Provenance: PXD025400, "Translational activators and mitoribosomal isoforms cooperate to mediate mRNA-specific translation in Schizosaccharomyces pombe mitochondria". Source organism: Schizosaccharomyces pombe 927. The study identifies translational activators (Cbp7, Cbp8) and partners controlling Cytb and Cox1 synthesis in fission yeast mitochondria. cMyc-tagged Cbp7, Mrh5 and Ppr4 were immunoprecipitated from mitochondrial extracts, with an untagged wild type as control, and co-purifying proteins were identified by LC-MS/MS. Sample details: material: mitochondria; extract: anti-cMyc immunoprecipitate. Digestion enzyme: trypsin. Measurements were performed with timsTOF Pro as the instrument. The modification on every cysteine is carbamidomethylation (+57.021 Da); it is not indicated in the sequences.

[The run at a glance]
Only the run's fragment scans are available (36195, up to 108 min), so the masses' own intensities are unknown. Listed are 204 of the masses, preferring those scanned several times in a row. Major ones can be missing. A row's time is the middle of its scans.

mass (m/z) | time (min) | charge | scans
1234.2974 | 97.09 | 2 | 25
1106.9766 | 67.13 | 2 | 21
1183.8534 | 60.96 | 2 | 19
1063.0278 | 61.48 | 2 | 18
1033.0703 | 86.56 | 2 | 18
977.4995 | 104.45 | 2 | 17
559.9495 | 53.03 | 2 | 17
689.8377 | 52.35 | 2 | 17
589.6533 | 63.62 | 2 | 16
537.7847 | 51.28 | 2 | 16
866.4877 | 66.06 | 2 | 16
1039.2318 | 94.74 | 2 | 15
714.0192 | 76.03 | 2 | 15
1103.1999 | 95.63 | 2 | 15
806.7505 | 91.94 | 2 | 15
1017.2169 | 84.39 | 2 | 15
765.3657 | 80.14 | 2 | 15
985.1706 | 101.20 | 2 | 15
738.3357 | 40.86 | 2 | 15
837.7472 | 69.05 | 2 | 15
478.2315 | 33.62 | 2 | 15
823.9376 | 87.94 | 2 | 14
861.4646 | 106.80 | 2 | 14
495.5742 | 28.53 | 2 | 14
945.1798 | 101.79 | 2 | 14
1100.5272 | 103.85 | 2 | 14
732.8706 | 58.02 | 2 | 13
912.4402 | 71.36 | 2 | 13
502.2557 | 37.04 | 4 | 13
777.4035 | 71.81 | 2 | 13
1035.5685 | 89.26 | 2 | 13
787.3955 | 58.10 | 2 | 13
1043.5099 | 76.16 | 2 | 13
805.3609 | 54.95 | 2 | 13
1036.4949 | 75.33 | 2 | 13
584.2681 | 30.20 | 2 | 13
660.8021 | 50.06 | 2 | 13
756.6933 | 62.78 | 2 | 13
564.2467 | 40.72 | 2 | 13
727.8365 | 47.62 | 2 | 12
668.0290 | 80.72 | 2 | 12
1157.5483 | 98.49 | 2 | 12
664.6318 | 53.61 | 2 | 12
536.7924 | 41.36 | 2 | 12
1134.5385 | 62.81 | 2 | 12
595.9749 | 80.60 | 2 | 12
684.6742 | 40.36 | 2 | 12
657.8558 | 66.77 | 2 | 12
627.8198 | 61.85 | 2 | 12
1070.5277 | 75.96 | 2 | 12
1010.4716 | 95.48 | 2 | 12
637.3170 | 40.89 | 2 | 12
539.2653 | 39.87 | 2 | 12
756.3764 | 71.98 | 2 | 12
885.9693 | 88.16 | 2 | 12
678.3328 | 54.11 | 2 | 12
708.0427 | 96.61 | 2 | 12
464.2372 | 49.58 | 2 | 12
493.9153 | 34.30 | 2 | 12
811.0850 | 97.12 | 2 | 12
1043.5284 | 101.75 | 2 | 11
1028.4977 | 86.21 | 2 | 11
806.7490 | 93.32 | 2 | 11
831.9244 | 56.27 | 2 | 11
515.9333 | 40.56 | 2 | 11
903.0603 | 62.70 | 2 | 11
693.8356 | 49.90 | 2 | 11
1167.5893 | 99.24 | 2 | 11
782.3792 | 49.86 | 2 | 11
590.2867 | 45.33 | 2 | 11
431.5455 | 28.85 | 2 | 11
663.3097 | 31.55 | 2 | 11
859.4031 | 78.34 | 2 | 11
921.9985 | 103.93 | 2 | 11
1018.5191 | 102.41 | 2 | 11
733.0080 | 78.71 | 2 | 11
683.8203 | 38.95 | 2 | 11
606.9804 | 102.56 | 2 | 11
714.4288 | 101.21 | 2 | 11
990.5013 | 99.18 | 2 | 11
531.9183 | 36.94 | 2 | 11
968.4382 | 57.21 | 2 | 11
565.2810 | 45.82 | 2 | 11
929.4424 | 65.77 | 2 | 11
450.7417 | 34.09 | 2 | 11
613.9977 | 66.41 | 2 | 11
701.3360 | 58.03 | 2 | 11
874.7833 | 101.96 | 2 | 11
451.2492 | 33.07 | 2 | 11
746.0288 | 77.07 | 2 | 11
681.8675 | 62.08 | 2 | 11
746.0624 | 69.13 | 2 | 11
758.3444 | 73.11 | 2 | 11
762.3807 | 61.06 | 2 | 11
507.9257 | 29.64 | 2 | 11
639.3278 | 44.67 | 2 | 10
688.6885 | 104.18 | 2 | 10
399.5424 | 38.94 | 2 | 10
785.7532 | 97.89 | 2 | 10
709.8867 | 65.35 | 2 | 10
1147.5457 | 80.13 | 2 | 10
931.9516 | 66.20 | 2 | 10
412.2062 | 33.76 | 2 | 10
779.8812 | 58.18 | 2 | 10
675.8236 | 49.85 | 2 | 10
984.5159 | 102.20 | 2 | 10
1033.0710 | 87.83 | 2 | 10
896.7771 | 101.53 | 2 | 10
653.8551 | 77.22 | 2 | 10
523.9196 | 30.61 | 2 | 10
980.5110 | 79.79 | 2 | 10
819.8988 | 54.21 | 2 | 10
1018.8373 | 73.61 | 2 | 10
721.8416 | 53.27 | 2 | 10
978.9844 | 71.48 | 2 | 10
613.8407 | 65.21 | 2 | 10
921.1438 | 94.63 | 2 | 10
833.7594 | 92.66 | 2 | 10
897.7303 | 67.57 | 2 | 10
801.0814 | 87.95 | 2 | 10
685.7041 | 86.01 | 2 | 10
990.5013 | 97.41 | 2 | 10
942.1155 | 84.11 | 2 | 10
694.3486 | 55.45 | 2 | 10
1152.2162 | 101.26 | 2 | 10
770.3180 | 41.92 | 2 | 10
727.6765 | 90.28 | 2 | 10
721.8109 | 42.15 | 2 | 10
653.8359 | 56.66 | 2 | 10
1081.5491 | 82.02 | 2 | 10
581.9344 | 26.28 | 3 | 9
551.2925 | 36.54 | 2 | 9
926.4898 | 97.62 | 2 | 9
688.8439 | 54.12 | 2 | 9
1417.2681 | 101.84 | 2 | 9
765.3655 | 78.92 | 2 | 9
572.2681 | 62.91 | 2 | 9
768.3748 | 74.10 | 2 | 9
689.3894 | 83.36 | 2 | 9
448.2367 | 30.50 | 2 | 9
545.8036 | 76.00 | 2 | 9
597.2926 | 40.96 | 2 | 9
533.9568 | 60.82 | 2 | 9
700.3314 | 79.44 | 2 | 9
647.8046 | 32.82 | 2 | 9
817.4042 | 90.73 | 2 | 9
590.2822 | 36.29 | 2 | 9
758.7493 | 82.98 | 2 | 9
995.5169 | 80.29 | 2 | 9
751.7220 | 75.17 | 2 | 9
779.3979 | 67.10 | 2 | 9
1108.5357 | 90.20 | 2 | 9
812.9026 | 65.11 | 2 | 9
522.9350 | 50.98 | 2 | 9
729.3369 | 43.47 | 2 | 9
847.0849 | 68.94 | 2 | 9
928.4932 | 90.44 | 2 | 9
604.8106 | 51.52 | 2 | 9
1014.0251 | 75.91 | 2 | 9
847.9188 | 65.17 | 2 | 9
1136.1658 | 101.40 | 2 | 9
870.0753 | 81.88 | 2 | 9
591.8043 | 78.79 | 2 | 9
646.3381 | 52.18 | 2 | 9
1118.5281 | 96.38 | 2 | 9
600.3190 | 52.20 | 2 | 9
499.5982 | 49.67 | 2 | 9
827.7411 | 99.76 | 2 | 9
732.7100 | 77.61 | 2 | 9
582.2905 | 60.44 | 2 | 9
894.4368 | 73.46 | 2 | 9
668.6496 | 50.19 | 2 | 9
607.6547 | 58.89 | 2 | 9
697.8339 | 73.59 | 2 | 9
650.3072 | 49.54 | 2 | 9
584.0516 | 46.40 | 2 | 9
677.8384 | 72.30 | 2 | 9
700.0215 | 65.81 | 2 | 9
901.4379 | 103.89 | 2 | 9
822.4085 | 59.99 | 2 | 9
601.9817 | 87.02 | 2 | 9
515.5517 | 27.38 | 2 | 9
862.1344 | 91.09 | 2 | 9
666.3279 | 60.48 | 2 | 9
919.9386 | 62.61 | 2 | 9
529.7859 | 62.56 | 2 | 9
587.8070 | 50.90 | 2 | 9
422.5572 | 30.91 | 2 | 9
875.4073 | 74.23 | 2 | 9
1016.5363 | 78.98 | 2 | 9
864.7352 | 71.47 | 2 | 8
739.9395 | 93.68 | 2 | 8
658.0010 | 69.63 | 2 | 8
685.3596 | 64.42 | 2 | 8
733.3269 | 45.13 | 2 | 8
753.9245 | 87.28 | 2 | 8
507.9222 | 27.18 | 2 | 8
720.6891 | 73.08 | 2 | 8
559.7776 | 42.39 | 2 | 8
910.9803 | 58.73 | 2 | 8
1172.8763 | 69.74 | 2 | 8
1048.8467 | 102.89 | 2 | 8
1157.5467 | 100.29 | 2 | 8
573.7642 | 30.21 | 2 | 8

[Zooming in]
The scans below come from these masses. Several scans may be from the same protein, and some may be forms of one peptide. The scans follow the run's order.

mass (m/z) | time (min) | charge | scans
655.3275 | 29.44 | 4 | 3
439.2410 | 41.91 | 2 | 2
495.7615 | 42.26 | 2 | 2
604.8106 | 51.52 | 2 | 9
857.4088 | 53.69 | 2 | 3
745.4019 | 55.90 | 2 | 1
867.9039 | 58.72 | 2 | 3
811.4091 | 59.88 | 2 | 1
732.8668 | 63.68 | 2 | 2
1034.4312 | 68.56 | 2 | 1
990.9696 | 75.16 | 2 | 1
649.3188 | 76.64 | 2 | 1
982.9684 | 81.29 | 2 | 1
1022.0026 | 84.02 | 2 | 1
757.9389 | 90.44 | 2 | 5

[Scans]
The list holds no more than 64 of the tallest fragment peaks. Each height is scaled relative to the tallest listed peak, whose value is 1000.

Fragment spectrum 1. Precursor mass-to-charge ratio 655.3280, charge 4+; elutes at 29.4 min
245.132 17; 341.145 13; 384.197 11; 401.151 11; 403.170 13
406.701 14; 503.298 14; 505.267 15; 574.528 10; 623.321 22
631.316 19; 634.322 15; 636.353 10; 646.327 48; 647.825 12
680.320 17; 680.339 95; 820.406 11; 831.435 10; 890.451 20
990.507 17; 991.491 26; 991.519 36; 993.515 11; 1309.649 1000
Peptide call: unassigned

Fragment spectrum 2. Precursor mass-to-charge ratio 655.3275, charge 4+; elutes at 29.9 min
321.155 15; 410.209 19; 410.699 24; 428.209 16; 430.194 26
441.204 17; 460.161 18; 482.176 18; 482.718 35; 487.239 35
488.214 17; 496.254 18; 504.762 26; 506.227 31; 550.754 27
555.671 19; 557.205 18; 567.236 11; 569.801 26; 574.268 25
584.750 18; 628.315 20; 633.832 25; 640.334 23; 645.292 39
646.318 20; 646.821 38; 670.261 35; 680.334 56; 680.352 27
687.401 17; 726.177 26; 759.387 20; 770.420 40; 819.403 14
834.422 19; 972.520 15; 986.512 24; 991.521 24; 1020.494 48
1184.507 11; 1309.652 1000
Peptide call: not identified

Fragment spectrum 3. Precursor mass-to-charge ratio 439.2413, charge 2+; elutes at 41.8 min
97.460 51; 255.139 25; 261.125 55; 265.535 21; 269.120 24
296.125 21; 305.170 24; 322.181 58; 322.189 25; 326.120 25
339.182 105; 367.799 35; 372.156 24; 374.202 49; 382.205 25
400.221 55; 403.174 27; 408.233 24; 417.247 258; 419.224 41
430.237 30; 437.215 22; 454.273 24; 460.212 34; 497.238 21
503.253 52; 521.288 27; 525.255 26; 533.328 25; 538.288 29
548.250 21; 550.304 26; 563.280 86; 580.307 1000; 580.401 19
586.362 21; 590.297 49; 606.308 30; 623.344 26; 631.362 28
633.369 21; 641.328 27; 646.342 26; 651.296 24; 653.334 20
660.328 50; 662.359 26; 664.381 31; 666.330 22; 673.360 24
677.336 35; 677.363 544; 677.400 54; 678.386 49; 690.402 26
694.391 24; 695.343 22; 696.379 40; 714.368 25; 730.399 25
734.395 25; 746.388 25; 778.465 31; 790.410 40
Peptide call: VTPYLER
Est. probability: 70%
Competing matches: nothing close
Source protein: D-arabinono-1,4-lactone oxidase (alo1, Q9HDX8), if the peptide is right
Ions assigned:
m/z 261.125: int. PY
m/z 339.182: y5++
m/z 400.221: y3-NH3
m/z 417.247: y3
m/z 430.237: prec-H2O++
m/z 503.253: int. PYLE
m/z 563.280: y4-NH3
m/z 580.307: y4
m/z 660.328: y5-NH3
m/z 677.363: y5

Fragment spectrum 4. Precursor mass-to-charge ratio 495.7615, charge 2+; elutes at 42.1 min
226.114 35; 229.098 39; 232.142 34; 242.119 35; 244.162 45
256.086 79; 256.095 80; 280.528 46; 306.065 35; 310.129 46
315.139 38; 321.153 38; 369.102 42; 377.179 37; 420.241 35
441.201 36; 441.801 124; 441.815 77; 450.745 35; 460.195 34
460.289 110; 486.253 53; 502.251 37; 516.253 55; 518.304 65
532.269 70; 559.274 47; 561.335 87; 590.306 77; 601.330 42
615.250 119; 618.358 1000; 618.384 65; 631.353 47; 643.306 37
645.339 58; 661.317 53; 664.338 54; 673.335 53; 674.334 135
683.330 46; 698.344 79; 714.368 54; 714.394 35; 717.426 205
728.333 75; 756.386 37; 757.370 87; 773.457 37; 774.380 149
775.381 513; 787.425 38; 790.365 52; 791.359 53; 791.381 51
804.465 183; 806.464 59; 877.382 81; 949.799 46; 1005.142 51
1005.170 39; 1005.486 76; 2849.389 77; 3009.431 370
Peptide call: DASVGTLATR
Est. probability: 99%
Competing matches: nothing close
Source protein: 26S proteasome regulatory subunit rpn8 (rpn8, O74440)
Ions assigned:
m/z 256.095: b3-H2O
m/z 460.289: y4
m/z 561.335: y5
m/z 601.330: y6-NH3
m/z 618.358: y6
m/z 717.426: y7
m/z 787.425: y8-NH3
m/z 804.465: y8

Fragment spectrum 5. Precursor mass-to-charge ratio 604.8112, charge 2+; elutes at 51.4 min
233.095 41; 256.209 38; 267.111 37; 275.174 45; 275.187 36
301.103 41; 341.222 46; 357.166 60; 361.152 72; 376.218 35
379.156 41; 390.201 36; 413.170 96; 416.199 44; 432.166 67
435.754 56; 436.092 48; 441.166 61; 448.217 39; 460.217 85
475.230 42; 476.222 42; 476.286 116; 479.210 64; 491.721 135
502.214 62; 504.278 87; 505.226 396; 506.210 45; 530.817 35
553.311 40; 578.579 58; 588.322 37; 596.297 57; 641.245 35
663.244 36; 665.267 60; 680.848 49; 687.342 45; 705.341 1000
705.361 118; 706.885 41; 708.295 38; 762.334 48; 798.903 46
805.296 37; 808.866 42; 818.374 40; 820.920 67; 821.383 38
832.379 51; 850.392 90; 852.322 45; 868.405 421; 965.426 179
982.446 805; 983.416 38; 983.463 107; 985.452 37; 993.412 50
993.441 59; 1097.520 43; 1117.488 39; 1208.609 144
Peptide call: LINYTVDDAGK
Est. probability: 99%
Competing matches: nothing close
Source protein: D-arabinono-1,4-lactone oxidase (alo1, Q9HDX8)
Ions assigned:
m/z 275.174: y3
m/z 341.222: b3
m/z 390.201: y4
m/z 476.286: a4
m/z 479.210: int. YTVD
m/z 491.721: y9++
m/z 504.278: b4
m/z 505.226: y5
m/z 596.297: prec-NH3++
m/z 687.342: y7-H2O
m/z 705.341: y7
m/z 850.392: y8-H2O
m/z 868.405: y8
m/z 965.426: y9-NH3
m/z 982.446: y9
m/z 1208.609: prec

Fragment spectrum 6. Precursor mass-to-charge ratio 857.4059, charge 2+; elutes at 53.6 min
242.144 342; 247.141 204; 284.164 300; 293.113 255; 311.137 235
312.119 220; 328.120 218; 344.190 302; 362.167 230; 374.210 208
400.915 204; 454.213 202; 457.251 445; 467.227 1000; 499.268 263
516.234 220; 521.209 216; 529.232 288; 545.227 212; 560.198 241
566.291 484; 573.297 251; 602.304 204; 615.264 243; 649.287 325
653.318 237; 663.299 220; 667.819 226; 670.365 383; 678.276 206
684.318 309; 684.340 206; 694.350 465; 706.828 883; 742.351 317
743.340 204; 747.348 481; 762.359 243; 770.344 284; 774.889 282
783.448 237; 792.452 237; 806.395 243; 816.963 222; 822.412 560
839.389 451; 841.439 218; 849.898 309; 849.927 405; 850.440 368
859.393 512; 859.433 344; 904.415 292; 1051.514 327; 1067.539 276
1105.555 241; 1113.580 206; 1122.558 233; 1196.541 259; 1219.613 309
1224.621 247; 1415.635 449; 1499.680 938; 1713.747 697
Peptide call: VFDETATQQQVYER
Est. probability: 99%
Competing matches: nothing close
Source protein: Kinesin-like protein 5 (klp5, O14343)
Ions assigned:
m/z 247.141: b2
m/z 362.167: b3
m/z 467.227: y3
m/z 566.291: y4
m/z 663.299: b6
m/z 667.819: y11-H2O++
m/z 694.350: y5
m/z 822.412: y6
m/z 1051.514: y8
m/z 1122.558: y9

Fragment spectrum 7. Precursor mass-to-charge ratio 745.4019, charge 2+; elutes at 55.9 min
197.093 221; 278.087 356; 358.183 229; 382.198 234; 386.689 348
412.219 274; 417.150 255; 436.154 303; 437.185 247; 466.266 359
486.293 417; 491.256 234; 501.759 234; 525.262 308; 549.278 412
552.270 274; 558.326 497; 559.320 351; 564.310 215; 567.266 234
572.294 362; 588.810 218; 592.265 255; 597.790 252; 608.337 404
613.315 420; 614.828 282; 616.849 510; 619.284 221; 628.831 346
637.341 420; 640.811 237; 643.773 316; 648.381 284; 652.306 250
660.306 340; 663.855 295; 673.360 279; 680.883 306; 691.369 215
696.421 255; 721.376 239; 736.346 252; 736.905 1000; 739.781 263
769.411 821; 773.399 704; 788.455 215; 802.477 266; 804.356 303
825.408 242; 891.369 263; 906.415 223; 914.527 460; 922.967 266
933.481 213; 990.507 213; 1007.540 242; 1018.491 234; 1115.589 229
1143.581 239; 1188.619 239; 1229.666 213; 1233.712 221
Peptide call: EQLLERYPNLSK
Est. probability: 98%
Competing matches: nothing close
Source protein: D-arabinono-1,4-lactone oxidase (alo1, Q9HDX8)
Ions assigned:
m/z 412.219: int. PNLS
m/z 466.266: b4-H2O
m/z 558.326: y5
m/z 572.294: b9++
m/z 608.337: y10-NH3++
m/z 613.315: b5
m/z 616.849: y10++
m/z 628.831: b10++
m/z 680.883: y11++
m/z 721.376: y6
m/z 736.905: prec-NH3++
m/z 769.411: b6
m/z 1143.581: b9

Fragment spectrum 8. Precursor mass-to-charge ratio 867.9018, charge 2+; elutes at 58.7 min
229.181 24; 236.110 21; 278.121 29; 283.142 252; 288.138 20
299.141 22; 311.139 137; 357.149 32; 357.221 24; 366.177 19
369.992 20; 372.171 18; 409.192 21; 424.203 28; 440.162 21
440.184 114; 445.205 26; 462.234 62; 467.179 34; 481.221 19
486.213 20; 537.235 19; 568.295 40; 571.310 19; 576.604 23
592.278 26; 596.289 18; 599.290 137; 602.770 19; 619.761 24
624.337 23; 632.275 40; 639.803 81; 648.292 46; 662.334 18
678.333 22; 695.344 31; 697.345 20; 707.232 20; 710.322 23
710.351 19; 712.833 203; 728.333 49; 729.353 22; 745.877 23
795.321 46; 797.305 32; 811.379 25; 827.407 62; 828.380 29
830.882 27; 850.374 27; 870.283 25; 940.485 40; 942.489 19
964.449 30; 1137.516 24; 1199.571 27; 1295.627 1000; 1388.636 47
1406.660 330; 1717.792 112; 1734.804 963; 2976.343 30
Peptide call: YFEPEEIVEHNNSK
Est. probability: 99%
Competing matches: nothing close
Source protein: Probable cytochrome b5 1 (SPBC29A10.16c, O94391)
Ions assigned:
m/z 283.142: a2
m/z 311.139: b2
m/z 366.177: int. VEH
m/z 440.184: b3
m/z 445.205: y4-NH3
m/z 462.234: y4
m/z 537.235: b4
m/z 568.295: int. PEEIV
m/z 599.290: y5
m/z 639.803: y11-NH3++
m/z 697.345: int. PEEIVE
m/z 710.322: y6-H2O
m/z 712.833: y12++
m/z 728.333: y6
m/z 795.321: b6
m/z 827.407: y7
m/z 940.485: y8
m/z 1295.627: y11
m/z 1406.660: y12-H2O
m/z 1734.804: prec

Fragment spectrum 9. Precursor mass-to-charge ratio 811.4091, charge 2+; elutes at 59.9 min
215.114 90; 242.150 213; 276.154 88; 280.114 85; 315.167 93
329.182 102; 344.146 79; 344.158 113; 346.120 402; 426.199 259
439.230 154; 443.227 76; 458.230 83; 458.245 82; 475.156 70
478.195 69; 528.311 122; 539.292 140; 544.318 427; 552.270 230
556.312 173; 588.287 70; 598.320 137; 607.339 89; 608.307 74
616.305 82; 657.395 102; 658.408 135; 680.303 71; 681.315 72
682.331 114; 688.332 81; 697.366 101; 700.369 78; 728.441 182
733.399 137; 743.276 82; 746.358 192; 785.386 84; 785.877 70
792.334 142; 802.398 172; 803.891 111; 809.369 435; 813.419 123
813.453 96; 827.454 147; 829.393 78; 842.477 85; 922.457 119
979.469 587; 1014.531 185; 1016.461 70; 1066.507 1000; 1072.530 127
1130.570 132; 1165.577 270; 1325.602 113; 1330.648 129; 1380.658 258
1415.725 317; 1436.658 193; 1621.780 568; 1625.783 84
Peptide call: IQSQVSGIQEFEEK
Est. probability: 99%
Competing matches: nothing close
Source protein: Transport protein particle subunit trs31 (trs31, Q9P7N9)
Ions assigned:
m/z 242.150: b2
m/z 276.154: y2
m/z 315.167: int. SQV
m/z 329.182: b3
m/z 344.158: int. QSQ
m/z 439.230: b4-H2O
m/z 443.227: int. QSQV
m/z 539.292: b5-NH3
m/z 552.270: y4
m/z 556.312: b5
m/z 681.315: y5
m/z 682.331: y12-NH3++
m/z 700.369: b7
m/z 746.358: y13-NH3++
m/z 792.334: y6-NH3
m/z 802.398: prec-H2O++
m/z 809.369: y6
m/z 813.453: b8
m/z 922.457: y7
m/z 979.469: y8
m/z 1066.507: y9
m/z 1165.577: y10
m/z 1380.658: y12

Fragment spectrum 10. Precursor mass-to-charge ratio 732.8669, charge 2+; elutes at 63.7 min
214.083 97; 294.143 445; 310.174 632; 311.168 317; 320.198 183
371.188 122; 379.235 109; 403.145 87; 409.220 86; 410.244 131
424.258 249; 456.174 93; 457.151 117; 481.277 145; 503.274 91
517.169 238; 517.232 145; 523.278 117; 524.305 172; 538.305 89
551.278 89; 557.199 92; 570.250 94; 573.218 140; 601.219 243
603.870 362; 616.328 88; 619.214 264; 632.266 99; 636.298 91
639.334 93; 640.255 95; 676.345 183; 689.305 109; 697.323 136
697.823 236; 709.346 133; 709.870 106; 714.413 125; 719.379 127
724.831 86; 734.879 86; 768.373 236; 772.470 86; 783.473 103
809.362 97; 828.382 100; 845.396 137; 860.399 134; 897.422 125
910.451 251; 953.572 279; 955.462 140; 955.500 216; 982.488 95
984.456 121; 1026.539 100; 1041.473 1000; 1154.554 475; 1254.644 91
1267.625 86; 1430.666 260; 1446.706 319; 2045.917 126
Peptide call: NPVLGSEEDTLKY
Est. probability: 99%
Competing matches: nothing close
Source protein: Protoheme IX farnesyltransferase, mitochondrial (cox10, Q9Y7Y4)
Ions assigned:
m/z 294.143: b3-NH3
m/z 310.174: y2
m/z 311.168: b3
m/z 403.145: int. GSEE
m/z 424.258: b4
m/z 481.277: b5
m/z 524.305: y4
m/z 551.278: b6-NH3
m/z 639.334: y5
m/z 768.373: y6
m/z 809.362: b8-NH3
m/z 897.422: y7
m/z 984.456: y8
m/z 1041.473: y9
m/z 1154.554: y10

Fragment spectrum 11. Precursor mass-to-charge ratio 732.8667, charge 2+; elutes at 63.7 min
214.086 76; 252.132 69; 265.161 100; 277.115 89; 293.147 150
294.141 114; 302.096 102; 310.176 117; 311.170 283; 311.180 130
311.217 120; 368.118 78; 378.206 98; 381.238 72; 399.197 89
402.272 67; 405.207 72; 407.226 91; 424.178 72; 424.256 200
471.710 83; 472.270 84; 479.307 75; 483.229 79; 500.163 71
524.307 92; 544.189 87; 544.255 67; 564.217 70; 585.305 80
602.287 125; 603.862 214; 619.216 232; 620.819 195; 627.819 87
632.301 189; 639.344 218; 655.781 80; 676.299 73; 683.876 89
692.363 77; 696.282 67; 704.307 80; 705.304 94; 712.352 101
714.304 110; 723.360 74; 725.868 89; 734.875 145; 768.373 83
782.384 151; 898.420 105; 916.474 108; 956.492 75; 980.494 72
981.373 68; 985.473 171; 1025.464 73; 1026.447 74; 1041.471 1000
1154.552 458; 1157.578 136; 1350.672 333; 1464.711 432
Same precursor as scan 10 and at about the same time. Shared peaks include scan 10's b3, b4, y2, y4, y5, y6, y9 and y10.
Peptide call: NPVLGSEEDTLKY
Est. probability: 99%
Competing matches: nothing close
Source protein: Protoheme IX farnesyltransferase, mitochondrial (cox10, Q9Y7Y4)
Ions assigned:
m/z 293.147: y2-NH3
m/z 294.141: b3-NH3
m/z 310.176: y2
m/z 311.170: b3
m/z 407.226: b4-NH3
m/z 424.256: b4
m/z 524.307: y4
m/z 639.344: y5
m/z 768.373: y6
m/z 1041.471: y9
m/z 1154.552: y10
m/z 1350.672: y12
m/z 1464.711: prec

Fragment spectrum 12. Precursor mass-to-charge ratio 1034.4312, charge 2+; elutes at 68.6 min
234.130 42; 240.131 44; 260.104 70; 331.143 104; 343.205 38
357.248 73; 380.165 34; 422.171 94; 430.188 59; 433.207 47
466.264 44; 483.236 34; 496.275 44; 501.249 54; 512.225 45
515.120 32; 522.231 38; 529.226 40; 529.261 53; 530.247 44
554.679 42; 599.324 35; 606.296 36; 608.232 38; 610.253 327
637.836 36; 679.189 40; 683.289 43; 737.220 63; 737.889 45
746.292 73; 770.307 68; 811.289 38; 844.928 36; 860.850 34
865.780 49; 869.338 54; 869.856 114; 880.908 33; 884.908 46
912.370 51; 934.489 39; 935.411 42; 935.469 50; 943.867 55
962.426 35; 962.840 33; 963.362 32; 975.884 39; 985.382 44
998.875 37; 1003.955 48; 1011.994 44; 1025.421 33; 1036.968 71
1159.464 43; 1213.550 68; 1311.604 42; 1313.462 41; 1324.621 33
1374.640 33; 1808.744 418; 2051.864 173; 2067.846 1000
Peptide call: VCAPTPEDECWLSTDCK
Est. probability: 90%
Competing matches: nothing close
Source protein: D-arabinono-1,4-lactone oxidase (alo1, Q9HDX8)
Ions assigned:
m/z 260.104: b2
m/z 331.143: b3
m/z 422.171: y3
m/z 610.253: y5
m/z 770.307: y12++
m/z 860.850: y14-NH3++
m/z 975.884: y16-H2O++
m/z 1025.421: prec-H2O++
m/z 1808.744: y15
m/z 2067.846: prec

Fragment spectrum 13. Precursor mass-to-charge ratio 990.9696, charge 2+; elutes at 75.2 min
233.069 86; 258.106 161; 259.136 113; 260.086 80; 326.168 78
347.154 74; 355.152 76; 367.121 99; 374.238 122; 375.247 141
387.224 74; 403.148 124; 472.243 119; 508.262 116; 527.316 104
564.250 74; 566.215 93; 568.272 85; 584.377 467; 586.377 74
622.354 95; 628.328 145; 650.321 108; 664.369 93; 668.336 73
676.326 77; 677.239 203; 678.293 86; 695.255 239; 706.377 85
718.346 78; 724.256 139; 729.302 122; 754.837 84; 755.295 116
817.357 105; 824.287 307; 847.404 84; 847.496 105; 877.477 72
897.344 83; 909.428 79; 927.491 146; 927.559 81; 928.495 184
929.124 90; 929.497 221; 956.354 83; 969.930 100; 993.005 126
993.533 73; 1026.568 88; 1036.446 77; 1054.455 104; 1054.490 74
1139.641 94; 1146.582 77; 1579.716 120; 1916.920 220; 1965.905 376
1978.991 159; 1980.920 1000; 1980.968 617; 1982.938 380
Peptide call: EASDEYM[Oxidation]IVDNNPLLNK
Est. probability: 99%
Competing matches: nothing close
Source protein: Transport protein particle subunit trs31 (trs31, Q9P7N9)
Ions assigned:
m/z 374.238: y3
m/z 403.148: b4
m/z 584.377: y5
m/z 677.239: b6-H2O
m/z 695.255: b6
m/z 824.287: b7-H2O
m/z 847.404: y14++
m/z 927.491: y8
m/z 1026.568: y9
m/z 1036.446: b9-H2O
m/z 1054.455: b9
m/z 1139.641: y10
m/z 1980.920: prec

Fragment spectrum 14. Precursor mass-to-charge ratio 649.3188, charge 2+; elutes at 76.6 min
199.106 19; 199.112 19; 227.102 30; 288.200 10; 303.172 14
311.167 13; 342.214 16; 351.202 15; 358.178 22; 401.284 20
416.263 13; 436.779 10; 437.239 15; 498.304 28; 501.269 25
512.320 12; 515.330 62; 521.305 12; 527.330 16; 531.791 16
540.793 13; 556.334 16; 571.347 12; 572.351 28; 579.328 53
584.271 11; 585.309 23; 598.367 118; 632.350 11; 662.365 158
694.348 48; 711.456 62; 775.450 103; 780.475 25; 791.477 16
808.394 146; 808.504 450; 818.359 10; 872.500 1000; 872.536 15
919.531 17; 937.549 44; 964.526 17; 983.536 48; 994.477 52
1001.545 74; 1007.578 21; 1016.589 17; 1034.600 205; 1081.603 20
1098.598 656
Peptide call: GVFWNDYLQR
Est. probability: 90%
Competing matches: nothing close
Source protein: D-arabinono-1,4-lactone oxidase (alo1, Q9HDX8)
Ions assigned:
m/z 303.172: y2
m/z 416.263: y3
m/z 579.328: y4
m/z 694.348: y5
m/z 808.394: y6
m/z 994.477: y7
Apparently also in the isolation window: TVPEPIM[Oxidation]NLLR (2+), giving y4 515.330, y5 662.365, y6 775.450, y7 872.500, y8 1001.545, y9 1098.598

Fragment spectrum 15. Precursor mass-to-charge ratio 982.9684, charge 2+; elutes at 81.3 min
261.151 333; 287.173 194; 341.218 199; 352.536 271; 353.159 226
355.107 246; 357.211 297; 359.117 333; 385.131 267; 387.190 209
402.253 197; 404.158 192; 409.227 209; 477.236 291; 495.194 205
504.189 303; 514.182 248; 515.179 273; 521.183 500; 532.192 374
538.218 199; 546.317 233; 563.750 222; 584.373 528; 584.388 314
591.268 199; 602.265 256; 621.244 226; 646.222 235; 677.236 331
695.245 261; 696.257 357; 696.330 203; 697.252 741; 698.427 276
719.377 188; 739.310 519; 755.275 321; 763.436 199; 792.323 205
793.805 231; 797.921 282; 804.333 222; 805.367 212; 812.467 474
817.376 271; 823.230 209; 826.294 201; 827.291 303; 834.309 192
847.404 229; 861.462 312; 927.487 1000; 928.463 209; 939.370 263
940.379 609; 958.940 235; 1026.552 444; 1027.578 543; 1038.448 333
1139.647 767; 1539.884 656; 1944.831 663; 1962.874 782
Against scan 13, this peptide measures about 16.00 Da lighter. Recurring here: that scan's b6, y5, y8, y9 and y10. Moved by the same mass: scan 13's b9 to 1038.448.
Peptide call: EASDEYMIVDNNPLLNK
Est. probability: 99%
Competing matches: nothing close
Source protein: Transport protein particle subunit trs31 (trs31, Q9P7N9)
Ions assigned:
m/z 261.151: y2
m/z 341.218: int. LLN
m/z 357.211: y3-NH3
m/z 385.131: b4-H2O
m/z 514.182: b5-H2O
m/z 532.192: b5
m/z 584.373: y5
m/z 677.236: b6-H2O
m/z 695.245: b6
m/z 698.427: y6
m/z 812.467: y7
m/z 826.294: b7
m/z 927.487: y8
m/z 939.370: b8
m/z 1026.552: y9
m/z 1038.448: b9
m/z 1139.647: y10

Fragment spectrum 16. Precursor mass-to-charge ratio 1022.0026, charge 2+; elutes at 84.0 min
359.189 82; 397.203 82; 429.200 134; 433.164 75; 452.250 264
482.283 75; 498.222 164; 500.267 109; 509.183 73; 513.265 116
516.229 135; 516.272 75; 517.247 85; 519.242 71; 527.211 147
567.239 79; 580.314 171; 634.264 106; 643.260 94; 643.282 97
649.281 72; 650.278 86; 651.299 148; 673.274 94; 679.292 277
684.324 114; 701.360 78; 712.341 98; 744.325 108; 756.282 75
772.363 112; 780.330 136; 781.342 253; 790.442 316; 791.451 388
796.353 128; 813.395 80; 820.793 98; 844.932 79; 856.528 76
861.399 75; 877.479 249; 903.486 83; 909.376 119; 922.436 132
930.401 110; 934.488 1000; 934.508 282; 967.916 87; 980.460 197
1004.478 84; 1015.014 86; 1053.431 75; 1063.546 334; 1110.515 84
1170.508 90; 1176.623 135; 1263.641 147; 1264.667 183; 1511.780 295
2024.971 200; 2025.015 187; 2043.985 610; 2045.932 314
Peptide call: SLAEDYTSLEGSPLQFASK
Est. probability: 99%
Competing matches: nothing close
Source protein: Exocyst complex component exo70 (exo70, Q10339)
Ions assigned:
m/z 429.200: int. LAED
m/z 452.250: y4
m/z 498.222: b5-H2O
m/z 516.229: b5
m/z 580.314: y5
m/z 651.299: a6
m/z 679.292: b6
m/z 780.330: b7
m/z 790.442: y7
m/z 813.395: y15-NH3++
m/z 877.479: y8
m/z 934.508: y9
m/z 980.460: b9
m/z 1063.546: y10
m/z 1176.623: y11
m/z 1263.641: y12

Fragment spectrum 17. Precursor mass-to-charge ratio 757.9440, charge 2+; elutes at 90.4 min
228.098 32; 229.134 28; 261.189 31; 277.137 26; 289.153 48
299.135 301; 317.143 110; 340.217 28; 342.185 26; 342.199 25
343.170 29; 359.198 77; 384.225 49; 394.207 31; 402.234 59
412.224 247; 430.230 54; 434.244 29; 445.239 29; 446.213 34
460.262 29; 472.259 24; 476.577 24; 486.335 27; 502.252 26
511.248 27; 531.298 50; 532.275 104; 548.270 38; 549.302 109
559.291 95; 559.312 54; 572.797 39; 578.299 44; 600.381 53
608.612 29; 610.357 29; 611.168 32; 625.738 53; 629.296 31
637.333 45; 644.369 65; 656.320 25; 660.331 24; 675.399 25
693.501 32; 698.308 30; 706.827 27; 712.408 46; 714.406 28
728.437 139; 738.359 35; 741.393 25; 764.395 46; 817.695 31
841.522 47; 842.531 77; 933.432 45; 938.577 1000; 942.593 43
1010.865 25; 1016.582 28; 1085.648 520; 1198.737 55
Peptide call: ATGSIFPLQNVLVR
Est. probability: 99%
Competing matches: nothing close
Source protein: Small ribosomal subunit protein eS1B (rps102, O94438)
Ions assigned:
m/z 299.135: b4-H2O
m/z 317.143: b4
m/z 402.234: a5
m/z 412.224: b5-H2O
m/z 430.230: b5
m/z 486.335: y4
m/z 559.291: b6-H2O
m/z 600.381: y5
m/z 728.437: y6
m/z 841.522: y7
m/z 938.577: y8
m/z 1085.648: y9
m/z 1198.737: y10

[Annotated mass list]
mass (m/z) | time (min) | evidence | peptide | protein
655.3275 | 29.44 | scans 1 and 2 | unlabelled | -
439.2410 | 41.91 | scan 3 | VTPYLER (uncertain) | alo1, if the peptide is right
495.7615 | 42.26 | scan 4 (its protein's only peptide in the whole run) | DASVGTLATR | rpn8 (rests on one peptide)
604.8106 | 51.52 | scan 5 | LINYTVDDAGK | alo1
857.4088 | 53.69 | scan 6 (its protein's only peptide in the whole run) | VFDETATQQQVYER | klp5 (rests on one peptide)
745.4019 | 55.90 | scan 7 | EQLLERYPNLSK | alo1
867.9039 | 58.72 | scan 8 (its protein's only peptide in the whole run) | YFEPEEIVEHNNSK | SPBC29A10.16c (rests on one peptide)
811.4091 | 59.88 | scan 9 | IQSQVSGIQEFEEK | trs31
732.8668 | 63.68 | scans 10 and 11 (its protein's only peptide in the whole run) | NPVLGSEEDTLKY | cox10 (rests on one peptide)
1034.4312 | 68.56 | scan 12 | VCAPTPEDECWLSTDCK | alo1
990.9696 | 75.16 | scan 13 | EASDEYM[Oxidation]IVDNNPLLNK | trs31
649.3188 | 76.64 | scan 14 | GVFWNDYLQR | alo1
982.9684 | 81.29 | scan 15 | EASDEYMIVDNNPLLNK | trs31
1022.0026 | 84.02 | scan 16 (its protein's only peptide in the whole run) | SLAEDYTSLEGSPLQFASK | exo70 (rests on one peptide)
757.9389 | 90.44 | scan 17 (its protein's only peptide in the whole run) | ATGSIFPLQNVLVR | rps102 (rests on one peptide)

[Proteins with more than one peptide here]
- Scans 5, 7, 12 and 14: 4 peptides of D-arabinono-1,4-lactone oxidase (alo1, Q9HDX8). These scans cover residues 338-348, 361-377, 426-437 and 449-458 of its 461 residues. Scan 3 may belong here too.
- Scans 9, 13 and 15: 2 peptides of Transport protein particle subunit trs31 (trs31, Q9P7N9). These scans cover residues 57-70 and 127-143 of its 209 residues.